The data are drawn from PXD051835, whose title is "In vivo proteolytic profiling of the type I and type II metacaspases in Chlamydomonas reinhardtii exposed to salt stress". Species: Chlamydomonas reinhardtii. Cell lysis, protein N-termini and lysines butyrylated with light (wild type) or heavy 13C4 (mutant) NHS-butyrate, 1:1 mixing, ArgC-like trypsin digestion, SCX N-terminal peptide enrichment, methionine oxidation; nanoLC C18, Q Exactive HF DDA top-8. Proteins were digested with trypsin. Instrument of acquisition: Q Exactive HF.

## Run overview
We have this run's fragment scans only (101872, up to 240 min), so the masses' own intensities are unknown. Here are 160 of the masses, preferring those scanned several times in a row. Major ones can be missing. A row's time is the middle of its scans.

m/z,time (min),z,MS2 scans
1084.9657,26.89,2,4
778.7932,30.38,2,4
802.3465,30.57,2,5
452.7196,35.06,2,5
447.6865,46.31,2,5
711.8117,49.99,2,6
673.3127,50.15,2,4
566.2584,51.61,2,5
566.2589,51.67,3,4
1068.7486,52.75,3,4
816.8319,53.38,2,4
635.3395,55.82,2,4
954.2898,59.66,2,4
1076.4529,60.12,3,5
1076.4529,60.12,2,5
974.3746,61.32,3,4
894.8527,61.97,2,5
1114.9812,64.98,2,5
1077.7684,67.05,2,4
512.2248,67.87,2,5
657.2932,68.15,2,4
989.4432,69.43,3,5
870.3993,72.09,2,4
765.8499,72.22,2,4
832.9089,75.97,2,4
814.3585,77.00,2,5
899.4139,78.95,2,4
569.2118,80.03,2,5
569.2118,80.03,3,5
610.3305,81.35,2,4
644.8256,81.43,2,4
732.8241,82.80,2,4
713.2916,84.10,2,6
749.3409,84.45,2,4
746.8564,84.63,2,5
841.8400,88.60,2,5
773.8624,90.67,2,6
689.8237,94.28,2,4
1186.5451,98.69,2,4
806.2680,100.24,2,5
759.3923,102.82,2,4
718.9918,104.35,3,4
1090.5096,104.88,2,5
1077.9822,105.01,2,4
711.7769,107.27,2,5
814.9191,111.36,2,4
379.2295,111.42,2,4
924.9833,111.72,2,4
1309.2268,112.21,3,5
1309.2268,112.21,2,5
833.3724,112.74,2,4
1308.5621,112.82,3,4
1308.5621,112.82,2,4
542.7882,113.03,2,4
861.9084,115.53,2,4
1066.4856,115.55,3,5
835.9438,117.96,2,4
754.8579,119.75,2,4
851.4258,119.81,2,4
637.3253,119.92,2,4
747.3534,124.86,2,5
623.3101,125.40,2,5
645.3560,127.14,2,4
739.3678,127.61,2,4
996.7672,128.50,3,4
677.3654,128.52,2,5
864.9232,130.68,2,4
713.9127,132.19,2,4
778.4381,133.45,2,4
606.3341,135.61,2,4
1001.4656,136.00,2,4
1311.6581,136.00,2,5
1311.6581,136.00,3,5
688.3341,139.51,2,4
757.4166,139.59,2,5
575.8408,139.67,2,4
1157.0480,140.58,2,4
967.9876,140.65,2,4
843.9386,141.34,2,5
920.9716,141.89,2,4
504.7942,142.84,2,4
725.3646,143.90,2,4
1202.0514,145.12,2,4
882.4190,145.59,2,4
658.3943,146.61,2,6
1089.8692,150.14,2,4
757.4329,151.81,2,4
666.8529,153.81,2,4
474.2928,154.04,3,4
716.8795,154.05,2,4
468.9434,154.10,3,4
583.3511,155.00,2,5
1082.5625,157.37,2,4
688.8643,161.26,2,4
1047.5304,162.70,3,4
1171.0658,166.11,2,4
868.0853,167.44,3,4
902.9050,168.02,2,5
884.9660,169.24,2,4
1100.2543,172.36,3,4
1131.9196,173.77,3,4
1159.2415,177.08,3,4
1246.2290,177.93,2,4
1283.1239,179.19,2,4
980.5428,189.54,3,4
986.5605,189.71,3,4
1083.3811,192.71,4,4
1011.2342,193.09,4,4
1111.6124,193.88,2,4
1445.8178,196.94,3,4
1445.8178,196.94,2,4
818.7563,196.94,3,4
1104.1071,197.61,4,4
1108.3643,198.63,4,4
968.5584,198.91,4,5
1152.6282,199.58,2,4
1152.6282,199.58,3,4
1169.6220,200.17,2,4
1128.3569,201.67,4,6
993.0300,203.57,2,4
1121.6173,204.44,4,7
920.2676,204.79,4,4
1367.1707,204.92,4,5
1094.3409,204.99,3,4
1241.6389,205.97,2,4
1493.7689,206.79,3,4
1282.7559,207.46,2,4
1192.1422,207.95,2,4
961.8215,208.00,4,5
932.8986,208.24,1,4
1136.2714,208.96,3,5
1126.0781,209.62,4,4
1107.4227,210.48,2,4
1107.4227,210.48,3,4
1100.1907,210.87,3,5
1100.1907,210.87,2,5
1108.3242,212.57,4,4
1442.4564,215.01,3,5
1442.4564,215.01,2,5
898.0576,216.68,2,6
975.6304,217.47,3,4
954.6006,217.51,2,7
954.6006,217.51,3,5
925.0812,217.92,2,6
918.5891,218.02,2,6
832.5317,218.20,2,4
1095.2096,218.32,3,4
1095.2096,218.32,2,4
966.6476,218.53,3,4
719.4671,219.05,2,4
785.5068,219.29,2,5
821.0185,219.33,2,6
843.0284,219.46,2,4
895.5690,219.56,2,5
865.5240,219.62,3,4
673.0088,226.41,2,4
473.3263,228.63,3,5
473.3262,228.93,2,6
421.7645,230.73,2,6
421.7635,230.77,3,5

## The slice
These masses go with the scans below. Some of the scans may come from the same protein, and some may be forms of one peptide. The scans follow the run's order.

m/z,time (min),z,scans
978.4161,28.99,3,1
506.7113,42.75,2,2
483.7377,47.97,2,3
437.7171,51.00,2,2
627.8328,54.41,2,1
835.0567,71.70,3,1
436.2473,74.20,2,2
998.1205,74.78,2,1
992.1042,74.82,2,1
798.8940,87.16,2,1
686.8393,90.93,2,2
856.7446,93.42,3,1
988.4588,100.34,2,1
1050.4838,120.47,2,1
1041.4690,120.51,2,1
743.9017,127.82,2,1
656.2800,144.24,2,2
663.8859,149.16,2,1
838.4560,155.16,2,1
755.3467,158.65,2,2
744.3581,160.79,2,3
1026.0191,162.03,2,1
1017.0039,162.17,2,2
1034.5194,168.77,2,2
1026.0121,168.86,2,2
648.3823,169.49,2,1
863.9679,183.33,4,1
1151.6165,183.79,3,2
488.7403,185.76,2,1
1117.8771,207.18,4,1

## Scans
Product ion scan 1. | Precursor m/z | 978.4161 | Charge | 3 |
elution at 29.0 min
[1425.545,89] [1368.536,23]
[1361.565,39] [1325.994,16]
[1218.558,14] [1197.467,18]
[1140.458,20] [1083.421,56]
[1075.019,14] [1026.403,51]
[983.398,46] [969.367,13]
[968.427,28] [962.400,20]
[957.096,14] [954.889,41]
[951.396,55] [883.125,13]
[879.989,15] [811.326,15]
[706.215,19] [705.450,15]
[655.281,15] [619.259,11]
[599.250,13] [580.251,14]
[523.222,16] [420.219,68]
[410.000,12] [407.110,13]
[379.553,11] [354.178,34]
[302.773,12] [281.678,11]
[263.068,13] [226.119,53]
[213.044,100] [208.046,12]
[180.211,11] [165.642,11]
Fragment assignments: 420.22 (y4) | 811.33 (y7) | 1026.40 (y10) | 1083.42 (y11) | 1140.46 (y12) | 1197.47 (y13) | 599.25 (y13^2) | 1368.54 (y16) | 1425.55 (y17) | 954.89 (y24^2) | 983.40 (y25^2) | 968.43 (b10) | 951.40 (y9-H2O) | 1361.57 (y17-CH4SO) | 226.12 (int. PQ) | 263.07 (int. M[Oxidation]D) | 354.18 (int. PQQ)
Best match: EAPQQGQGTAGPSGGGGAGGGGGGGGGTEM[Oxidation]DGTSR [0.90]

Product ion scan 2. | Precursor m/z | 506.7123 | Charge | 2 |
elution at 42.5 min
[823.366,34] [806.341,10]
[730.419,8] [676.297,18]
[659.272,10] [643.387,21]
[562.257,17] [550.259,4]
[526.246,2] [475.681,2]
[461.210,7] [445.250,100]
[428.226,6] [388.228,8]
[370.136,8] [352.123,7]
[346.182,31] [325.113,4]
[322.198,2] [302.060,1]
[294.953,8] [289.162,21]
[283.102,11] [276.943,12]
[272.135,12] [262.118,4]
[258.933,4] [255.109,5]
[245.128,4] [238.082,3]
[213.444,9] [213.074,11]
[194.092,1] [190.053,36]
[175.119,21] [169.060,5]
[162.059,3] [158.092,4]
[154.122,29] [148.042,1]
Fragment assignments: 175.12 (y1) | 289.16 (y2) | 346.18 (y3) | 461.21 (y4) | 562.26 (y5) | 676.30 (y6) | 823.37 (y7) | 190.05 (b1) | 158.09 (y1-NH3) | 272.14 (y2-NH3) | 659.27 (y6-NH3) | 806.34 (y7-NH3) | 162.06 (a1) | 262.12 (int. FN)
Best match: [Acetyl]-M[Oxidation]FNTDGNR [0.99]

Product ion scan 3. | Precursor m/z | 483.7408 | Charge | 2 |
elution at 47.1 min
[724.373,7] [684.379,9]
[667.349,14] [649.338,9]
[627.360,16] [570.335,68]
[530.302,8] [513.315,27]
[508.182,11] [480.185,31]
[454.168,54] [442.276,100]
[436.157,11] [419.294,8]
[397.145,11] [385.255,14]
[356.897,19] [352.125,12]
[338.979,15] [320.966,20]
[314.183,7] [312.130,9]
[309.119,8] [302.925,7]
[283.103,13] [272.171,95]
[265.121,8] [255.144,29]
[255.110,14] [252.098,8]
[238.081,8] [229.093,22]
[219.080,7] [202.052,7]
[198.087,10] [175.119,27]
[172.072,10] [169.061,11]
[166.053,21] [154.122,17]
Fragment assignments: 175.12 (y1) | 272.17 (y2) | 385.26 (y3) | 442.28 (y4) | 513.32 (y5) | 570.34 (y6) | 684.38 (y7) | 169.06 (b2) | 283.10 (b4) | 397.15 (b5) | 454.17 (b6) | 255.14 (y2-NH3) | 667.35 (y7-NH3) | 724.37 (y8-NH3) | 436.16 (b6-H2O) | 508.18 (b7-NH3) | 198.09 (a3) | 255.11 (a4) | 172.07 (int. GN) | 229.09 (int. GGN)
Best match: [Gln->pyro-Glu]-QGGGNGAGLPR [0.99]

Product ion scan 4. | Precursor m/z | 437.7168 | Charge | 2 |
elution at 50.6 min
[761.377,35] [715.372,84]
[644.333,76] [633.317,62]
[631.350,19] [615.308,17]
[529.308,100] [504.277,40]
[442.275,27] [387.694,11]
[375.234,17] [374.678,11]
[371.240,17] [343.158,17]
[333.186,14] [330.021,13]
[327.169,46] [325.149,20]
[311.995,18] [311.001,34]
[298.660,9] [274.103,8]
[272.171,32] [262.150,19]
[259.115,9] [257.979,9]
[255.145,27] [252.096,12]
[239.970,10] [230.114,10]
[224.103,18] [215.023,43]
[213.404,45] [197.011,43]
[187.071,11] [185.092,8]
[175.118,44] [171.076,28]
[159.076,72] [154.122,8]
Fragment assignments: 175.12 (y1) | 262.15 (y2) | 375.23 (y3) | 504.28 (y4) | 633.32 (y5) | 761.38 (y7) | 171.08 (b2) | 615.31 (y5-H2O) | 224.10 (b3-H2O)
Best match: [Acetyl]-AGAEELSR [0.99]

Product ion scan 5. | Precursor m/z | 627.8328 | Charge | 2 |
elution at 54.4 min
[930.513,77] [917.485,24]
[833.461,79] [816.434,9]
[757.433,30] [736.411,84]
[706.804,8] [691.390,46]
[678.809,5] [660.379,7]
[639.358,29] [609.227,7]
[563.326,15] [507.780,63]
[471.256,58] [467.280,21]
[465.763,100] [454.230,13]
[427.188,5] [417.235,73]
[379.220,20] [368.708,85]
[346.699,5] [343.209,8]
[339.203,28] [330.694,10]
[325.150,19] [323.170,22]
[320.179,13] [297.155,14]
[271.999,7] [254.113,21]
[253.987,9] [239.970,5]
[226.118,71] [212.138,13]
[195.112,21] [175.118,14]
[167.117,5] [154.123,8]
Fragment assignments: 175.12 (y1) | 343.21 (y3) | 639.36 (y6) | 320.18 (y6^2) | 736.41 (y7) | 368.71 (y7^2) | 833.46 (y8) | 417.24 (y8^2) | 930.51 (y9) | 465.76 (y9^2) | 254.11 (b3) | 325.15 (b4) | 816.43 (y8-NH3) | 226.12 (a3) | 297.16 (a4) | 167.12 (int. PP-CO) | 195.11 (int. PP)
Best match: [Gln->pyro-Glu]-QAAAPPPPAQPAR [0.99]

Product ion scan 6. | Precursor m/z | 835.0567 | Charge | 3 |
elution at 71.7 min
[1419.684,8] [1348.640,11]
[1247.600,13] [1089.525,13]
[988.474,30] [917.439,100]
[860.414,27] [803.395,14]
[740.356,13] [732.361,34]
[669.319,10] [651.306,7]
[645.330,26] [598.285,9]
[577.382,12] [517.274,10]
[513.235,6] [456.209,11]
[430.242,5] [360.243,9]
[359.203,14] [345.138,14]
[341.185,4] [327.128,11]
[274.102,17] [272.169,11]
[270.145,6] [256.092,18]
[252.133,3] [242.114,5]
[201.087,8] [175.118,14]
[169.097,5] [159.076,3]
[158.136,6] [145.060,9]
Fragment assignments: 175.12 (y1) | 272.17 (y2) | 359.20 (y3) | 430.24 (y4) | 517.27 (y5) | 645.33 (y7) | 732.36 (y8) | 803.40 (y9) | 860.41 (y10) | 917.44 (y11) | 988.47 (y12) | 1089.53 (y13) | 1247.60 (y15) | 1348.64 (y16) | 1419.68 (y17) | 145.06 (b2) | 274.10 (b3) | 345.14 (b4) | 513.24 (b6) | 256.09 (b3-H2O) | 327.13 (b4-H2O) | 159.08 (int. TG) | 169.10 (int. AP) | 201.09 (int. EA) | 252.13 (int. PAT-H2O) | 270.15 (int. PAT) | 456.21 (int. PATAD)
Best match: GSEAPATADAAAAATTGTAGGASGASASPR [0.99]

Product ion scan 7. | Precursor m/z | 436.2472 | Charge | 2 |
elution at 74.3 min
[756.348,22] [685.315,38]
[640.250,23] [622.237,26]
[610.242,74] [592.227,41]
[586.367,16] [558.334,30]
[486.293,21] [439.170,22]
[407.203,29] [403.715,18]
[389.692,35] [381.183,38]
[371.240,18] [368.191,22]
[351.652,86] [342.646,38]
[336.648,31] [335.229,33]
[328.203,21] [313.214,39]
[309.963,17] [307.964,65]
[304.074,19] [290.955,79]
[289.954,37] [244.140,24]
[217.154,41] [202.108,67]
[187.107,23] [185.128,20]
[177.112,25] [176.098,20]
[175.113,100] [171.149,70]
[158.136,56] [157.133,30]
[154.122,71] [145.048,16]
Fragment assignments: no ion series assigned
Best match: no reliable match

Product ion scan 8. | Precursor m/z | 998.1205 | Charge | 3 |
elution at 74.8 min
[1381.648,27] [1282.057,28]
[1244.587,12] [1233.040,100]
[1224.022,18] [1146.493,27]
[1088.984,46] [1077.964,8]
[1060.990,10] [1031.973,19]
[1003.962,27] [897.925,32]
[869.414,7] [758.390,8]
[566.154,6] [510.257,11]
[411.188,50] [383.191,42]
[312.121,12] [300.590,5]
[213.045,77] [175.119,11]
Fragment assignments: 175.12 (y1) | 758.39 (y6) | 1244.59 (y10) | 1381.65 (y11) | 869.41 (y15^2) | 897.93 (y16^2) | 1003.96 (y18^2) | 1060.99 (y20^2) | 1233.04 (y24^2) | 1224.02 (y24-H2O^2) | 312.12 (b3-NH3) | 411.19 (b4-NH3) | 510.26 (b5-NH3)
Best match: QEAVVGDDGGGPDGADAVHTEQQQQQQAR picked at isotope +1 [0.80]; else Q[Deamidated]EAVVGDDGGGPDGADAVHTEQQQQQQAR [0.10]

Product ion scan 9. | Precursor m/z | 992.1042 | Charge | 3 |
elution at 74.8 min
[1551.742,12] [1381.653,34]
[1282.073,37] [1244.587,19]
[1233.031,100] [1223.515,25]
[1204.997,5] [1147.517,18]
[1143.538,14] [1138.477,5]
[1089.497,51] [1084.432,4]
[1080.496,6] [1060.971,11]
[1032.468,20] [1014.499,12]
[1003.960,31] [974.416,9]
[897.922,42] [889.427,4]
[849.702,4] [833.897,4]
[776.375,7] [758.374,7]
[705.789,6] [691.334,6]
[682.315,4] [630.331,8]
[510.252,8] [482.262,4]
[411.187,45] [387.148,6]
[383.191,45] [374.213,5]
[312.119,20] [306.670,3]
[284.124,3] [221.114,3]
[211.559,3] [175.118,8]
Fragment assignments: 175.12 (y1) | 374.21 (y3) | 630.33 (y5) | 758.37 (y6) | 1014.50 (y8) | 1143.54 (y9) | 1244.59 (y10) | 1381.65 (y11) | 691.33 (y11^2) | 1551.74 (y13) | 776.38 (y13^2) | 833.90 (y14^2) | 897.92 (y16^2) | 1003.96 (y18^2) | 1032.47 (y19^2) | 1060.97 (y20^2) | 1089.50 (y21^2) | 1233.03 (y24^2) | 312.12 (b3) | 411.19 (b4) | 510.25 (b5) | 682.32 (b7) | 889.43 (y16-NH3^2) | 1080.50 (y21-H2O^2) | 1138.48 (y22-NH3^2) | 284.12 (a3) | 383.19 (a4) | 482.26 (a5) | 387.15 (int. VGDD)
Best match: [Gln->pyro-Glu]-QEAVVGDDGGGPDGADAVHTEQQQQQQAR [0.99]

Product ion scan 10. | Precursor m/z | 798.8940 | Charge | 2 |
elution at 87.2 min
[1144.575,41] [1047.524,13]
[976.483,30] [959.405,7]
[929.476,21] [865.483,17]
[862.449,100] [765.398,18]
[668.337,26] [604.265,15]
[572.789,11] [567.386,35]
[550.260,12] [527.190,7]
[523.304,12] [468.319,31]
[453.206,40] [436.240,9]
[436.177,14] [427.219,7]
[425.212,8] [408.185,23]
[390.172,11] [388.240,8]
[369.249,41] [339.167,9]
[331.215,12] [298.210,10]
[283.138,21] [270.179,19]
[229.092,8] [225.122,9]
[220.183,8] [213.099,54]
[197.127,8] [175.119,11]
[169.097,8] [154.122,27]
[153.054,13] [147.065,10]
Fragment assignments: 436.24 (y4) | 765.40 (y7) | 862.45 (y8) | 976.48 (y9) | 1047.52 (y10) | 1144.58 (y11) | 572.79 (y11^2) | 225.12 (b2) | 339.17 (b3) | 453.21 (b4) | 550.26 (b5) | 436.18 (b4-NH3) | 604.27 (b6-NH3) | 197.13 (a2) | 425.21 (a4) | 169.10 (int. PA) | 229.09 (int. NN) | 283.14 (int. NPA) | 427.22 (int. PSLE)
Best match: [Gln->pyro-Glu]-QLNNPANPSLETSTK [0.99]

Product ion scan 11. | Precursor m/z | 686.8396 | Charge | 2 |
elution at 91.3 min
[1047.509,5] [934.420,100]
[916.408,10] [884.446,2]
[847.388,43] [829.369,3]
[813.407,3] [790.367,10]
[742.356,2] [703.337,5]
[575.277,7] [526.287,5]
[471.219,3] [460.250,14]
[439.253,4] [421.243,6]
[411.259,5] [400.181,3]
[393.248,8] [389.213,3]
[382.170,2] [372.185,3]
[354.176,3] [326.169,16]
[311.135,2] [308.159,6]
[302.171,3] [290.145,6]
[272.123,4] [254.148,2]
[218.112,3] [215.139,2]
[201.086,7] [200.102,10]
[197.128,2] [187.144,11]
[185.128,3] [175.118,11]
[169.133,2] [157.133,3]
Fragment assignments: 175.12 (y1) | 290.15 (y2) | 389.21 (y3) | 460.25 (y4) | 575.28 (y5) | 703.34 (y6) | 790.37 (y7) | 847.39 (y8) | 934.42 (y9) | 1047.51 (y10) | 326.17 (b3) | 439.25 (b4) | 526.29 (b5) | 372.19 (y3-NH3) | 916.41 (y9-H2O) | 308.16 (b3-H2O) | 421.24 (b4-H2O) | 197.13 (a2) | 411.26 (a4) | 187.14 (int. IT-CO) | 215.14 (int. IT) | 302.17 (int. TIS)
Best match: [Gln->pyro-Glu]-QITISGSQDAVDR [0.99]

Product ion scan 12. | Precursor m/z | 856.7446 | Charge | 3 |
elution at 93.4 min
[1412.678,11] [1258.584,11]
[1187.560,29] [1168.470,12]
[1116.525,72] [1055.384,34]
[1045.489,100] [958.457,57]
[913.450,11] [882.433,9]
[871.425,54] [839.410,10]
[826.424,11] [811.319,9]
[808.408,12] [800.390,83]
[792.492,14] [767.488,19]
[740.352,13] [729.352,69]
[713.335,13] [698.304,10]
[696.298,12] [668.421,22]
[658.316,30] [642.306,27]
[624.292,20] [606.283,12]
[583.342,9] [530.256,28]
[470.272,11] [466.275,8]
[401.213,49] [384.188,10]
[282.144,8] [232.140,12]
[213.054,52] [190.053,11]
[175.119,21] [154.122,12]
Fragment assignments: 175.12 (y1) | 401.21 (y3) | 530.26 (y4) | 658.32 (y5) | 729.35 (y6) | 800.39 (y7) | 871.43 (y8) | 958.46 (y9) | 1045.49 (y10) | 1116.53 (y11) | 1187.56 (y12) | 1258.58 (y13) | 1412.68 (y15) | 642.31 (b7) | 826.42 (b9) | 913.45 (b10) | 384.19 (y3-NH3) | 624.29 (b7-H2O) | 808.41 (b9-H2O) | 583.34 (int. PTTVAL)
Best match: GDAPTTVALSGGEGPAAASSAAAQEPER [0.99]

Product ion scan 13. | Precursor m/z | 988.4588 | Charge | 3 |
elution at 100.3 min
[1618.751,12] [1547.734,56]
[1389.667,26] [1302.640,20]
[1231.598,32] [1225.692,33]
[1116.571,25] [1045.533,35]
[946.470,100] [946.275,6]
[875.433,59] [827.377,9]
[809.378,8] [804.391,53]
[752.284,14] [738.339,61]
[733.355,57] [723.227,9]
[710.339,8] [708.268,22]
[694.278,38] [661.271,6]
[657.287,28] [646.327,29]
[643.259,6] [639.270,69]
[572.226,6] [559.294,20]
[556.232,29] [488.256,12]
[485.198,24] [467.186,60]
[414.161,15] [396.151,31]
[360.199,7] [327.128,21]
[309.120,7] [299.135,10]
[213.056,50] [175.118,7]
Fragment assignments: 175.12 (y1) | 360.20 (y3) | 488.26 (y4) | 559.29 (y5) | 646.33 (y6) | 733.36 (y7) | 804.39 (y8) | 875.43 (y9) | 946.47 (y10) | 1045.53 (y11) | 1116.57 (y12) | 1231.60 (y13) | 1302.64 (y14) | 1389.67 (y15) | 1547.73 (y17) | 1618.75 (y18) | 327.13 (b4) | 414.16 (b5) | 485.20 (b6) | 556.23 (b7) | 657.29 (b8) | 827.38 (b10) | 309.12 (b4-H2O) | 396.15 (b5-H2O) | 467.19 (b6-H2O) | 639.27 (b8-H2O) | 738.34 (b9-H2O) | 809.38 (b10-H2O) | 299.14 (a4)
Best match: [Gln->pyro-Glu]-QGSASAATVAGSSADTAGTSADAVAAASSAQNAR [0.99]

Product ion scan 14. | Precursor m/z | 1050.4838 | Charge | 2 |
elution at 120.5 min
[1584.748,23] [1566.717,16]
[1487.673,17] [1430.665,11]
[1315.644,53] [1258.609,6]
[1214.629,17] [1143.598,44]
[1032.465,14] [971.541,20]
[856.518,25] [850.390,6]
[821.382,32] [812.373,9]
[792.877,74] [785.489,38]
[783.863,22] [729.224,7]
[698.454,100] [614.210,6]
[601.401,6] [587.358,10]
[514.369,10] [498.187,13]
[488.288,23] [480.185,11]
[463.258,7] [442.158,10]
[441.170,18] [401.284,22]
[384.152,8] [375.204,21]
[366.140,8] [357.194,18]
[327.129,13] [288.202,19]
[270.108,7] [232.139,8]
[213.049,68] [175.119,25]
Fragment assignments: 175.12 (y1) | 288.20 (y2) | 401.28 (y3) | 514.37 (y4) | 601.40 (y5) | 698.45 (y6) | 785.49 (y7) | 856.52 (y8) | 971.54 (y9) | 1143.60 (y11) | 1258.61 (y12) | 1315.64 (y13) | 1430.67 (y14) | 1487.67 (y15) | 1584.75 (y16) | 792.88 (y16^2) | 821.38 (y17^2) | 1566.72 (y16-H2O) | 783.86 (y16-H2O^2) | 812.37 (y17-H2O^2) | 327.13 (b4-NH3) | 384.15 (b5-NH3) | 441.17 (b6-NH3) | 498.19 (b7-NH3) | 270.11 (int. PGD) | 442.16 (int. PGDGD)
Best match: QGASGGGPGDGDGDDASPSLLLR picked at isotope +1 [0.85]; else Q[Deamidated]GASGGGPGDGDGDDASPSLLLR [0.10]

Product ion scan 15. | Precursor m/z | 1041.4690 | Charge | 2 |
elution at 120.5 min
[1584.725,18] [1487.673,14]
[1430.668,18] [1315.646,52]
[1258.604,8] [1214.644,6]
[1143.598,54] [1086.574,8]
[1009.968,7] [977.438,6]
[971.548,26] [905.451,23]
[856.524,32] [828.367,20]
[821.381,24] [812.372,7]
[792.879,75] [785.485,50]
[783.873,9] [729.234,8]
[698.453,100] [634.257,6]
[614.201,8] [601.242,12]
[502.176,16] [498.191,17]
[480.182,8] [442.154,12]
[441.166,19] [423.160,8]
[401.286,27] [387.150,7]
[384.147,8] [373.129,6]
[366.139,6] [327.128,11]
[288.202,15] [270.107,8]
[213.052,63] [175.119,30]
Fragment assignments: 175.12 (y1) | 288.20 (y2) | 401.29 (y3) | 698.45 (y6) | 785.49 (y7) | 856.52 (y8) | 971.55 (y9) | 1086.57 (y10) | 1143.60 (y11) | 1258.60 (y12) | 1315.65 (y13) | 1430.67 (y14) | 1487.67 (y15) | 1584.73 (y16) | 792.88 (y16^2) | 821.38 (y17^2) | 327.13 (b4) | 384.15 (b5) | 441.17 (b6) | 498.19 (b7) | 783.87 (y16-H2O^2) | 812.37 (y17-H2O^2) | 977.44 (y22-NH3^2) | 366.14 (b5-H2O) | 423.16 (b6-H2O) | 480.18 (b7-H2O) | 634.26 (b9-H2O) | 270.11 (int. PGD) | 442.15 (int. PGDGD)
Best match: [Gln->pyro-Glu]-QGASGGGPGDGDGDDASPSLLLR [0.99]

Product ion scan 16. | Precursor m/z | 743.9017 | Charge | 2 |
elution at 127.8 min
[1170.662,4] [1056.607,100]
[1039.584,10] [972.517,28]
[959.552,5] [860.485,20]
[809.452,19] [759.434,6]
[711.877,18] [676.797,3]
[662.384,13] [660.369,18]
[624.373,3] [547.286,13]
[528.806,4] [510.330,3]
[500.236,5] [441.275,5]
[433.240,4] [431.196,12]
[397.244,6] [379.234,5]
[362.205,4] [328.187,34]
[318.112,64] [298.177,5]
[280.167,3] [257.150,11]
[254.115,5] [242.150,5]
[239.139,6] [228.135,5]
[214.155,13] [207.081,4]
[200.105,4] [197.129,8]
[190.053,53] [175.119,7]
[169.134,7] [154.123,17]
Fragment assignments: 362.21 (y3) | 433.24 (y4) | 547.29 (y5) | 660.37 (y6) | 759.43 (y7) | 860.49 (y8) | 959.55 (y9) | 1056.61 (y10) | 528.81 (y10^2) | 190.05 (b1) | 318.11 (b2) | 431.20 (b3) | 1039.58 (y10-NH3) | 254.12 (b2-CH4SO) | 169.13 (int. PV-CO) | 197.13 (int. PV) | 214.16 (int. QL-CO) | 228.14 (int. LN) | 242.15 (int. QL) | 280.17 (int. PVT-H2O) | 298.18 (int. PVT) | 397.24 (int. PVTV) | 510.33 (int. PVTVL) | 624.37 (int. PVTVLN)
Best match: [Acetyl]-M[Oxidation]QLPVTVLNANTK [0.99]

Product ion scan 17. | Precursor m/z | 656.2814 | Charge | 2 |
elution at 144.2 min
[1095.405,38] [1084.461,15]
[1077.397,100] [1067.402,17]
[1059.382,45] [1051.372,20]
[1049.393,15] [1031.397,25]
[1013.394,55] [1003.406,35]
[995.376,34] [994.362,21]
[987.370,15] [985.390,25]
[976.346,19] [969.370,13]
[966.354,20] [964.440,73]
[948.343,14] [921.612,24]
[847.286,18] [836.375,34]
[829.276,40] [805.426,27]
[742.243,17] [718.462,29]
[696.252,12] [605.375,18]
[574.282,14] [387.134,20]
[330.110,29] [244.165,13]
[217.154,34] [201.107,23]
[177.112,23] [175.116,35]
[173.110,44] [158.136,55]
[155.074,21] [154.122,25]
Fragment assignments: 217.15 (y2) | 836.38 (y7) | 964.44 (y9) | 847.29 (b8) | 994.36 (b9) | 1095.41 (b10) | 330.11 (b3-H2O) | 387.13 (b4-H2O) | 742.24 (b7-H2O) | 829.28 (b8-H2O) | 976.35 (b9-H2O) | 1077.40 (b10-H2O)
Best match: EAM[Oxidation]GAFDSFTVV with a sodium ion in place of a proton (+21.982 Da) (unlocalised) [0.40]; else something else [0.60]

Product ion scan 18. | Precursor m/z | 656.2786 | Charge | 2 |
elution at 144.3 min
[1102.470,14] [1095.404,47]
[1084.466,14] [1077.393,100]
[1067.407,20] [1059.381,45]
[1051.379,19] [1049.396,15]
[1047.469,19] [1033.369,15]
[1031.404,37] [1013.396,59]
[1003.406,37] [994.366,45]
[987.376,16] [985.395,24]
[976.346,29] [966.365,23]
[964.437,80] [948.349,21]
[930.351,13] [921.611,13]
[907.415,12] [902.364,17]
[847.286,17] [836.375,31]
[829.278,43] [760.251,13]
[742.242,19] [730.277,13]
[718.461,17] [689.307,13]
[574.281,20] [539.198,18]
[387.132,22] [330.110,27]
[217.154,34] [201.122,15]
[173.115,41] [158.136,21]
Fragment assignments: 217.15 (y2) | 689.31 (y6) | 836.38 (y7) | 907.42 (y8) | 964.44 (y9) | 760.25 (b7) | 847.29 (b8) | 994.37 (b9) | 1095.40 (b10) | 1047.47 (y10-CH4SO) | 330.11 (b3-H2O) | 387.13 (b4-H2O) | 742.24 (b7-H2O) | 829.28 (b8-H2O) | 930.35 (b9-CH4SO) | 976.35 (b9-H2O) | 1031.40 (b10-CH4SO) | 1077.39 (b10-H2O) | 966.37 (a9) | 1067.41 (a10) | 201.12 (int. TV)
Best match: EAM[Oxidation]GAFDSFTVV with a sodium ion in place of a proton (+21.982 Da); the site is not settled [0.90]

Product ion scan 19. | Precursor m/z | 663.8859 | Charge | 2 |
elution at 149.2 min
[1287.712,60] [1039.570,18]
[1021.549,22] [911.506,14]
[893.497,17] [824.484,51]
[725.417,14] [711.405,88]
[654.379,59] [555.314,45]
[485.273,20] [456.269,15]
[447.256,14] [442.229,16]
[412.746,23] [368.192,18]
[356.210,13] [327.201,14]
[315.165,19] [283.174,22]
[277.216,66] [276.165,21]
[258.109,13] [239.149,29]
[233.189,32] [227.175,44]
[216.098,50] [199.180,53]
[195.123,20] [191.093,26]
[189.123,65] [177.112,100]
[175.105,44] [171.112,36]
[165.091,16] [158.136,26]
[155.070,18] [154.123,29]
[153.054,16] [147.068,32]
Fragment assignments: 189.12 (y2) | 227.18 (b2) | 555.31 (b6) | 654.38 (b7) | 711.41 (b8) | 824.48 (b9) | 911.51 (b10) | 1039.57 (b11) | 171.11 (y2-H2O) | 485.27 (y5-H2O) | 893.50 (b10-H2O) | 1021.55 (b11-H2O) | 199.18 (a2) | 258.11 (int. EGA) | 315.17 (int. SQV)
Best match: LLEGAAVGLSQVAV [0.99]

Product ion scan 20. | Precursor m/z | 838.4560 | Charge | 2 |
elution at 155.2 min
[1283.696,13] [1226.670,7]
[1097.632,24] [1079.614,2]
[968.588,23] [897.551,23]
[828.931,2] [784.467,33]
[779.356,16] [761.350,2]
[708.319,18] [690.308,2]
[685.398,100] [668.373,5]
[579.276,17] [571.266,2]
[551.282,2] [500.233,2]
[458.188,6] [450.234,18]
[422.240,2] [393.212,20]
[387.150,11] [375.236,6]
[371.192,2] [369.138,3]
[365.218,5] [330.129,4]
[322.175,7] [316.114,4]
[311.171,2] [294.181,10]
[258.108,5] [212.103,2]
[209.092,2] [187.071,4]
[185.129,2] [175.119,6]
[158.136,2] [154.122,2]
Fragment assignments: 175.12 (y1) | 375.24 (y3) | 685.40 (y6) | 784.47 (y7) | 897.55 (y8) | 968.59 (y9) | 1097.63 (y10) | 1226.67 (y11) | 1283.70 (y12) | 209.09 (b2) | 322.18 (b3) | 393.21 (b4) | 450.23 (b5) | 579.28 (b6) | 708.32 (b7) | 779.36 (b8) | 668.37 (y6-NH3) | 1079.61 (y10-H2O) | 690.31 (b7-H2O) | 761.35 (b8-H2O) | 294.18 (a3) | 365.22 (a4) | 422.24 (a5) | 551.28 (a6) | 185.13 (int. IA) | 187.07 (int. GE) | 212.10 (int. PN) | 258.11 (int. AGE) | 311.17 (int. VPN) | 316.11 (int. GEE) | 330.13 (int. EEA) | 371.19 (int. IAGE) | 387.15 (int. AGEE)
Best match: [Gln->pyro-Glu]-QPIAGEEALVPNVSLR [0.99]

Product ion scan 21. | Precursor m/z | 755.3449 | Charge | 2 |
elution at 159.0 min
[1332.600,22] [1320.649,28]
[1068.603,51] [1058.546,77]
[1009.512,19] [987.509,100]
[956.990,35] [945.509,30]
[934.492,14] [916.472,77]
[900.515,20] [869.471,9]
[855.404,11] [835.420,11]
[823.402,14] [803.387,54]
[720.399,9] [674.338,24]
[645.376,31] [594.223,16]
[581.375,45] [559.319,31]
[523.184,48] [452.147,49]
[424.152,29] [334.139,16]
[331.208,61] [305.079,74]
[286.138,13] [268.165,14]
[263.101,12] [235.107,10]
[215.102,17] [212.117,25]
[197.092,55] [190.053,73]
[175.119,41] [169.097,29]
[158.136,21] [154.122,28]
Fragment assignments: 175.12 (y1) | 331.21 (y3) | 559.32 (y5) | 803.39 (y7) | 916.47 (y8) | 987.51 (y9) | 1058.55 (y10) | 1320.65 (y12) | 190.05 (b1) | 305.08 (b2) | 452.15 (b3) | 523.18 (b4) | 594.22 (b5) | 424.15 (a3) | 235.11 (int. DF-CO) | 263.10 (int. DF) | 286.14 (int. IDG) | 334.14 (int. DFA)
Best match: [Acetyl]-M[Oxidation]DFAALEDIDGVR [0.99]

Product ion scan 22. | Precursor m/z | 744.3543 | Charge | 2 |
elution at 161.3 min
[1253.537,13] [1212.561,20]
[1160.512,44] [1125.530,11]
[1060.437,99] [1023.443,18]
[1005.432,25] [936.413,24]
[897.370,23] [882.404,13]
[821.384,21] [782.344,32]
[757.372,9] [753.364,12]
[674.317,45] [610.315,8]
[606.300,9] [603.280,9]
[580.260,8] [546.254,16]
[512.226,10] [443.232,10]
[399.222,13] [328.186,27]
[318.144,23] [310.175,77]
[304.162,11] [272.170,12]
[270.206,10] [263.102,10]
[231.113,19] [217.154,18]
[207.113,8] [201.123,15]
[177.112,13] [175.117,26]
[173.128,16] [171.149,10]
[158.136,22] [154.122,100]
Relative to scan 18, the neutral mass is about 176.15 Da heavier. The peaks in common include scan 18's y2. Moved by the same mass: that scan's b7 to 936.41 (b8 here), b8 to 1023.44 (b9 here).
Fragment assignments: 217.15 (y2) | 328.19 (b2) | 399.22 (b3) | 546.25 (b4) | 603.28 (b5) | 674.32 (b6) | 821.38 (b7) | 936.41 (b8) | 1023.44 (b9) | 512.23 (b9^2) | 310.18 (b2-H2O) | 610.32 (b6-CH4SO) | 1005.43 (b9-H2O) | 171.15 (a1) | 173.13 (int. TV-CO) | 201.12 (int. TV) | 263.10 (int. FD)
Best match: K[Butyryl]EAM[Oxidation]GAFDSFTVV [0.90]

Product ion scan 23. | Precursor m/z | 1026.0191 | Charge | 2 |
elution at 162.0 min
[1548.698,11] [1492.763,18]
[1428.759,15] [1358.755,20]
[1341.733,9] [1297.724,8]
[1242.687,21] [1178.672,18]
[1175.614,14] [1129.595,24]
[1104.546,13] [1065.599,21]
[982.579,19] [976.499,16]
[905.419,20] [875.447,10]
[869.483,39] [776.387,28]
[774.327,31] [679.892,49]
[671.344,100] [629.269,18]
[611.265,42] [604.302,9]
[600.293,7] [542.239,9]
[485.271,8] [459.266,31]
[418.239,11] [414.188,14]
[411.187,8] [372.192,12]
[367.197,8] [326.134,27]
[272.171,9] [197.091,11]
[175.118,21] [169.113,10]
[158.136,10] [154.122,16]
Fragment assignments: 175.12 (y1) | 418.24 (y4) | 604.30 (y6) | 776.39 (y8) | 875.45 (y9) | 976.50 (y10) | 1104.55 (y11) | 1175.61 (y12) | 1548.70 (y15) | 372.19 (b3-NH3) | 485.27 (b4-NH3) | 600.29 (b5-NH3)
Best match: QFLLDEEAQTVTAADGSVR picked at isotope +1 [0.98]

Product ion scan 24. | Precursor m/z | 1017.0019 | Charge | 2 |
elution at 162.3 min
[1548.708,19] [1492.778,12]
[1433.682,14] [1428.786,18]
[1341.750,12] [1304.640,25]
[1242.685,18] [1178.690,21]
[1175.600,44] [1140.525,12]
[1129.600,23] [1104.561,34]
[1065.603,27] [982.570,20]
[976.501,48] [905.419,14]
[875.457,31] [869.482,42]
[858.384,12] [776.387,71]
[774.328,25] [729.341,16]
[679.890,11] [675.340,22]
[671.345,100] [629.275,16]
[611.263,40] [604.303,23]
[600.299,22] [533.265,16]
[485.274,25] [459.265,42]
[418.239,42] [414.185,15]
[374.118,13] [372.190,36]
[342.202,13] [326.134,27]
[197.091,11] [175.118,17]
Fragment assignments: 175.12 (y1) | 418.24 (y4) | 533.27 (y5) | 604.30 (y6) | 675.34 (y7) | 776.39 (y8) | 875.46 (y9) | 976.50 (y10) | 1104.56 (y11) | 1175.60 (y12) | 1304.64 (y13) | 1433.68 (y14) | 1548.71 (y15) | 372.19 (b3) | 485.27 (b4) | 600.30 (b5) | 729.34 (b6) | 858.38 (b7) | 1140.53 (b10-H2O) | 342.20 (int. LLD) | 374.12 (int. DEE)
Best match: [Gln->pyro-Glu]-QFLLDEEAQTVTAADGSVR [0.90]

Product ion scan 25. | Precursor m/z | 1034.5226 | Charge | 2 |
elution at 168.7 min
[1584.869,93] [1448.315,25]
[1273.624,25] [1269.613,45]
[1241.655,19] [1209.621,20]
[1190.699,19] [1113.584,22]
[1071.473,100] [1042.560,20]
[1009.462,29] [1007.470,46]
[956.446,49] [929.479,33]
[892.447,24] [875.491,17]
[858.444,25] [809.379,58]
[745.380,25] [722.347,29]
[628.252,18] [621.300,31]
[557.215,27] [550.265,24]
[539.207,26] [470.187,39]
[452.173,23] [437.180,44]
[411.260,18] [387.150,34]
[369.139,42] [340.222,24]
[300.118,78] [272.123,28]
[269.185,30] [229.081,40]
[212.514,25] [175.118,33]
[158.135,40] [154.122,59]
Fragment assignments: 175.12 (y1) | 858.44 (y9) | 929.48 (y10) | 1042.56 (y11) | 1241.66 (y13) | 809.38 (b7-H2O) | 1009.46 (b9-NH3)
Best match: QELQEAQQALADAQGLAAGR [0.90]

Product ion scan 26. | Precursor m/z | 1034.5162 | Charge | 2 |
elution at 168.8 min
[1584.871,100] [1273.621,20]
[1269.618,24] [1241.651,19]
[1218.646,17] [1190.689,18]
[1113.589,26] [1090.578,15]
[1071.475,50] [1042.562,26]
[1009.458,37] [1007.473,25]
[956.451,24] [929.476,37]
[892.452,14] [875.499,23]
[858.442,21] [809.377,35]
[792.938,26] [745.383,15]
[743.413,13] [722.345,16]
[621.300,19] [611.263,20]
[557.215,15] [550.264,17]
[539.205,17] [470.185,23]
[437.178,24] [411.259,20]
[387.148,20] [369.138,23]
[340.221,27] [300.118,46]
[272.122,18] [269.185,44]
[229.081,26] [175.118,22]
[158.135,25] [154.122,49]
The same precursor as scan 25 and at about the same time. Recurring here: scan 25's y1, y9, y10, y11 and y13.
Fragment assignments: 175.12 (y1) | 743.41 (y8) | 858.44 (y9) | 929.48 (y10) | 1042.56 (y11) | 1113.59 (y12) | 1241.65 (y13) | 611.26 (b5-NH3) | 809.38 (b7-H2O) | 1009.46 (b9-NH3)
Best match: QELQEAQQALADAQGLAAGR [0.90]

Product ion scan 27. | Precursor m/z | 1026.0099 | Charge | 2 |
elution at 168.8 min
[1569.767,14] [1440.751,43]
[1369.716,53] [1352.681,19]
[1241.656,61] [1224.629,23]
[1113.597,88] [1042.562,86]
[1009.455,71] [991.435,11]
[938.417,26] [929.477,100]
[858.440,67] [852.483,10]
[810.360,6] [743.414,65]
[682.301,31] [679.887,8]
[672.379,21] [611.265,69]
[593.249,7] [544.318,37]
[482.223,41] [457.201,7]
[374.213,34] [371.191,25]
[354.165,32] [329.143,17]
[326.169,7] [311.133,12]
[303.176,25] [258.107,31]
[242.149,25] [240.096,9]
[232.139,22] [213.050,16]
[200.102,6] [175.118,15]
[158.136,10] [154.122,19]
Compared with scan 26, this peptide measures about 17.01 Da lighter. Recurring here: scan 26's y1, y8, y9, y10, y11, y12 and y13.
Fragment assignments: 175.12 (y1) | 232.14 (y2) | 303.18 (y3) | 374.21 (y4) | 544.32 (y6) | 672.38 (y7) | 743.41 (y8) | 858.44 (y9) | 929.48 (y10) | 1042.56 (y11) | 1113.60 (y12) | 1241.66 (y13) | 1369.72 (y14) | 1440.75 (y15) | 354.17 (b3) | 482.22 (b4) | 611.27 (b5) | 682.30 (b6) | 810.36 (b7) | 938.42 (b8) | 1009.46 (b9) | 1224.63 (y13-NH3) | 1352.68 (y14-NH3) | 593.25 (b5-H2O) | 991.44 (b9-H2O) | 326.17 (a3) | 200.10 (int. AQ) | 240.10 (int. QE-H2O) | 242.15 (int. LQ) | 258.11 (int. QE) | 311.13 (int. QEA-H2O) | 329.14 (int. QEA) | 371.19 (int. ELQ) | 457.20 (int. QEAQ)
Best match: [Gln->pyro-Glu]-QELQEAQQALADAQGLAAGR [0.99]

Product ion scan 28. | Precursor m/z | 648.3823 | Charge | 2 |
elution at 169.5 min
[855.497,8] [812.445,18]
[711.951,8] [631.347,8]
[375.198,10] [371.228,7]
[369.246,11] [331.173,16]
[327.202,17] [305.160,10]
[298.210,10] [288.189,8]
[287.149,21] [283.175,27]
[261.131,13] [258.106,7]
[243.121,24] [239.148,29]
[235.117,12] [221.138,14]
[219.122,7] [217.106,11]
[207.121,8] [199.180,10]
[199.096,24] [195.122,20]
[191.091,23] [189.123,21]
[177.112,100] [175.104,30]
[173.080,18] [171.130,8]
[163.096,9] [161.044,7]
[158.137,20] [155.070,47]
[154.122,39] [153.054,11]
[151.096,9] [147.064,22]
Fragment assignments: 189.12 (y2) | 288.19 (y3) | 298.21 (b3) | 369.25 (b4) | 812.45 (b9) | 199.18 (a2)
Best match: LLAALGDTGPVVGL [0.90]

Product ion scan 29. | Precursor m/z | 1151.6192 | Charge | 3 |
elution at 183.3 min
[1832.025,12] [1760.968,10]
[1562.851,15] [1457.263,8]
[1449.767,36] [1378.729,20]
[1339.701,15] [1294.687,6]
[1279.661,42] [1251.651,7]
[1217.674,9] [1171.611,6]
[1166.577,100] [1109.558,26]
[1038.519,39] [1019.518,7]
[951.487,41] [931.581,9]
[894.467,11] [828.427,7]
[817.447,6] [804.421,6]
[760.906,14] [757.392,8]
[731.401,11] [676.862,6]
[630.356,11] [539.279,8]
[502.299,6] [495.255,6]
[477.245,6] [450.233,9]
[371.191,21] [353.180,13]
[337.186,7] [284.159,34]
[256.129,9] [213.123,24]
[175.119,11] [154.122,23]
Fragment assignments: 175.12 (y1) | 502.30 (y4) | 630.36 (y6) | 731.40 (y7) | 894.47 (y8) | 951.49 (y9) | 1038.52 (y10) | 1109.56 (y11) | 1166.58 (y12) | 1279.66 (y13) | 1378.73 (y14) | 1449.77 (y15) | 1562.85 (y16) | 353.18 (b4) | 1294.69 (y26-H2O^2) | 256.13 (int. ASP) | 337.19 (int. PAPA) | 495.26 (int. PAPASA)
Best match: AQ[Ammonia-loss]AVASPAPASAPM[Oxidation]KTNVAKIAVLGASGYTGAEVVR [0.30]; else something else [0.70]

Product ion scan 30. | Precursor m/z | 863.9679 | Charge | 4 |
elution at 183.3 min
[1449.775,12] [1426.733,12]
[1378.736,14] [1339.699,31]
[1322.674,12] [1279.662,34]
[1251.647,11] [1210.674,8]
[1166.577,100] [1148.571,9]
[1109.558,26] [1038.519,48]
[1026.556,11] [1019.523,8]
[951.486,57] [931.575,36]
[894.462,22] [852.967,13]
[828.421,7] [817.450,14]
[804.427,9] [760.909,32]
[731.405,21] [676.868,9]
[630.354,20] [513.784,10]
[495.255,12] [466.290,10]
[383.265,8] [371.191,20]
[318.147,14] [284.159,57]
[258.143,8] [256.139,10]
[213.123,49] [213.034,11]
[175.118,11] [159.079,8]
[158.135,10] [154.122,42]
Fragment assignments: 175.12 (y1) | 630.35 (y6) | 731.41 (y7) | 894.46 (y8) | 1038.52 (y10) | 1109.56 (y11) | 1166.58 (y12) | 1279.66 (y13) | 1378.74 (y14) | 1449.78 (y15) | 951.49 (b11) | 1148.57 (y12-H2O) | 258.14 (int. VAS) | 495.26 (int. PAPASA)
Best match: AQAVASPAPASAPM[Oxidation]KTN[Ammonia-loss]VAKIAVLGASGYTGAEVVR [0.25]; else AQ[Ammonia-loss]AVASPAPASAPM[Oxidation]KTNVAKIAVLGASGYTGAEVVR [0.10]; else something else [0.65]

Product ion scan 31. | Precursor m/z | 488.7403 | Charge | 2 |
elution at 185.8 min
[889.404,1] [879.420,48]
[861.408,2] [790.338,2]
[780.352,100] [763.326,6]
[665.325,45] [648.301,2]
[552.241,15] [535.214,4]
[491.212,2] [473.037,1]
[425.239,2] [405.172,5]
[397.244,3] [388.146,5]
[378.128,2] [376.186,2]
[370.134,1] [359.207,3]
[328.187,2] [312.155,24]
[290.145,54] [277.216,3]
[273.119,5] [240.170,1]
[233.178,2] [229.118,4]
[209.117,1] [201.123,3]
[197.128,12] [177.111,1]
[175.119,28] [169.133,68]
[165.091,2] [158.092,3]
Fragment assignments: 175.12 (y1) | 290.15 (y2) | 405.17 (y3) | 552.24 (y4) | 665.33 (y5) | 780.35 (y6) | 879.42 (y7) | 197.13 (b2) | 312.16 (b3) | 425.24 (b4) | 158.09 (y1-NH3) | 273.12 (y2-NH3) | 388.15 (y3-NH3) | 535.21 (y4-NH3) | 648.30 (y5-NH3) | 763.33 (y6-NH3) | 861.41 (y7-H2O) | 169.13 (a2) | 397.24 (a4) | 201.12 (int. DL-CO) | 229.12 (int. DL) | 328.19 (int. VDL) | 376.19 (int. DLF) | 378.13 (int. FDD) | 491.21 (int. DLFD)
Best match: PVDLFDDR [0.99]

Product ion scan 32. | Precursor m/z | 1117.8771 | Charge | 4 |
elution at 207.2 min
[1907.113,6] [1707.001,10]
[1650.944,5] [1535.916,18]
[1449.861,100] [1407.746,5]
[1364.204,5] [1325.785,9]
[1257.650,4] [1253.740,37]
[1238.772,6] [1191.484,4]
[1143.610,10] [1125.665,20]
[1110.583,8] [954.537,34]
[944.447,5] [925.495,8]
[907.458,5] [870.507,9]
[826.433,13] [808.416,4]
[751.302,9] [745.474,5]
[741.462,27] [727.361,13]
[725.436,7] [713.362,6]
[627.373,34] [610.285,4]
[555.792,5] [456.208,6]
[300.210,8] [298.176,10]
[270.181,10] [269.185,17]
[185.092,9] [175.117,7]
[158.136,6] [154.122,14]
Fragment assignments: no ion series assigned
Best match: no peptide assigned

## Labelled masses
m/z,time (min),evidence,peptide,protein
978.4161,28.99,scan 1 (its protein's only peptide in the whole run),EAPQQGQGTAGPSGGGGAGGGGGGGGGTEM[Oxidation]DGTSR,Protein Abitram (A0A2K3DDF4) (rests on one peptide)
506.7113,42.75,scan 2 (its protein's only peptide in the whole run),[Acetyl]-M[Oxidation]FNTDGNR,Uncharacterized protein (A0A2K3E4Q8) (rests on one peptide)
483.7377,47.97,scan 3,[Gln->pyro-Glu]-QGGGNGAGLPR,Uncharacterized protein (A0A2K3DE83)
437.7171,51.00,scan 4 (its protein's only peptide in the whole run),[Acetyl]-AGAEELSR,Uncharacterized protein (A0A2K3DY54) (rests on one peptide)
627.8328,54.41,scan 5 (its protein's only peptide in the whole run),[Gln->pyro-Glu]-QAAAPPPPAQPAR,V-SNARE coiled-coil homology domain-containing protein (A0A2K3D5P0) (rests on one peptide)
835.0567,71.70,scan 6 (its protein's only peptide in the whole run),GSEAPATADAAAAATTGTAGGASGASASPR,FAM192A/Fyv6 N-terminal domain-containing protein (A0A2K3D8G3) (rests on one peptide)
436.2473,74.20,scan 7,unlabelled,-
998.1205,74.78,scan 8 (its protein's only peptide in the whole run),QEAVVGDDGGGPDGADAVHTEQQQQQQAR picked at isotope +1 (uncertain),Uncharacterized protein (A0A2K3E2Z9) (rests on one peptide)
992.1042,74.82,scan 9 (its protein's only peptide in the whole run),[Gln->pyro-Glu]-QEAVVGDDGGGPDGADAVHTEQQQQQQAR,Uncharacterized protein (A0A2K3E2Z9) (rests on one peptide)
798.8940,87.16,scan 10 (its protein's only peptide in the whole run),[Gln->pyro-Glu]-QLNNPANPSLETSTK,ycf78 (rests on one peptide)
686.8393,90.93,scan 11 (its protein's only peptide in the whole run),[Gln->pyro-Glu]-QITISGSQDAVDR,Circadian RNA-binding protein CHLAMY 1 subunit C1 (Q6RBZ1) (rests on one peptide)
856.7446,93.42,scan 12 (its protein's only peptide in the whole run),GDAPTTVALSGGEGPAAASSAAAQEPER,JmjC domain-containing protein (A0A2K3DXE4) (rests on one peptide)
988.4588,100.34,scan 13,[Gln->pyro-Glu]-QGSASAATVAGSSADTAGTSADAVAAASSAQNAR,Kinesin motor domain-containing protein (A0A2K3D0X3)
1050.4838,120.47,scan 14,QGASGGGPGDGDGDDASPSLLLR picked at isotope +1,Uncharacterized protein (A0A2K3DE83)
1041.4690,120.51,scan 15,[Gln->pyro-Glu]-QGASGGGPGDGDGDDASPSLLLR,Uncharacterized protein (A0A2K3DE83)
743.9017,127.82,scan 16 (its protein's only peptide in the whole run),[Acetyl]-M[Oxidation]QLPVTVLNANTK,T-complex protein 1 subunit gamma (A8II42) (rests on one peptide)
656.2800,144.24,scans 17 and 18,EAM[Oxidation]GAFDSFTVV + a sodium ion in place of a proton (+21.982 Da) (site open),PSBP
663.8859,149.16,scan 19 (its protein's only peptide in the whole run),LLEGAAVGLSQVAV,Uncharacterized protein (A8IYY9) (rests on one peptide)
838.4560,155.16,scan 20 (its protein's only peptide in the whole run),[Gln->pyro-Glu]-QPIAGEEALVPNVSLR,E3 ubiquitin-protein ligase CHIP (A0A2K3D8L9) (rests on one peptide)
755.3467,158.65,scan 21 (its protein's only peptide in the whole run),[Acetyl]-M[Oxidation]DFAALEDIDGVR,Protein transport protein SEC23 (A8JH39) (rests on one peptide)
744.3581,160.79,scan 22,K[Butyryl]EAM[Oxidation]GAFDSFTVV,PSBP
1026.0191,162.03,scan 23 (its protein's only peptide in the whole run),QFLLDEEAQTVTAADGSVR picked at isotope +1,Uncharacterized protein (A0A2K3CXH7) (rests on one peptide)
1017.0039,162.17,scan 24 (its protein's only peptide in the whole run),[Gln->pyro-Glu]-QFLLDEEAQTVTAADGSVR,Uncharacterized protein (A0A2K3CXH7) (rests on one peptide)
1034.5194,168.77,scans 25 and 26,QELQEAQQALADAQGLAAGR,Kinesin motor domain-containing protein (A0A2K3D0X3)
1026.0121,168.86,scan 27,[Gln->pyro-Glu]-QELQEAQQALADAQGLAAGR,Kinesin motor domain-containing protein (A0A2K3D0X3)
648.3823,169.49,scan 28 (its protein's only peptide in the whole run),LLAALGDTGPVVGL,Uncharacterized protein (A0A2K3DVD3) (rests on one peptide)
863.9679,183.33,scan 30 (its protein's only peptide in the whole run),AQAVASPAPASAPM[Oxidation]KTN[Ammonia-loss]VAKIAVLGASGYTGAEVVR (only a guess),"Probable N-acetyl-gamma-glutamyl-phosphate reductase, chloroplastic (A8J2X6), if the peptide is right (rests on one peptide)"
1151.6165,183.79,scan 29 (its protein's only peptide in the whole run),AQ[Ammonia-loss]AVASPAPASAPM[Oxidation]KTNVAKIAVLGASGYTGAEVVR (only a guess),"Probable N-acetyl-gamma-glutamyl-phosphate reductase, chloroplastic (A8J2X6), if the peptide is right (rests on one peptide)"
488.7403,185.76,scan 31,PVDLFDDR,PSBQ
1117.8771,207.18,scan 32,unlabelled,-

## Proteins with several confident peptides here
- Scans 3, 14 and 15: 2 peptides of Uncharacterized protein (CHLRE_09g391912v5, A0A2K3DE83). These scans cover residues 453-475 and 627-637 of its 1458 residues.
- Scans 13, 25, 26 and 27: 2 peptides of Kinesin motor domain-containing protein (CHLRE_13g588600v5, A0A2K3D0X3). These scans cover residues 613-646 and 1292-1311 of its 1598 residues.
- Scans 18 and 22: 2 peptides of Oxygen-evolving enhancer protein 2, chloroplastic (PSBP, P11471). These scans cover residues 233-245 of its 245 residues. Scan 17 may belong here too.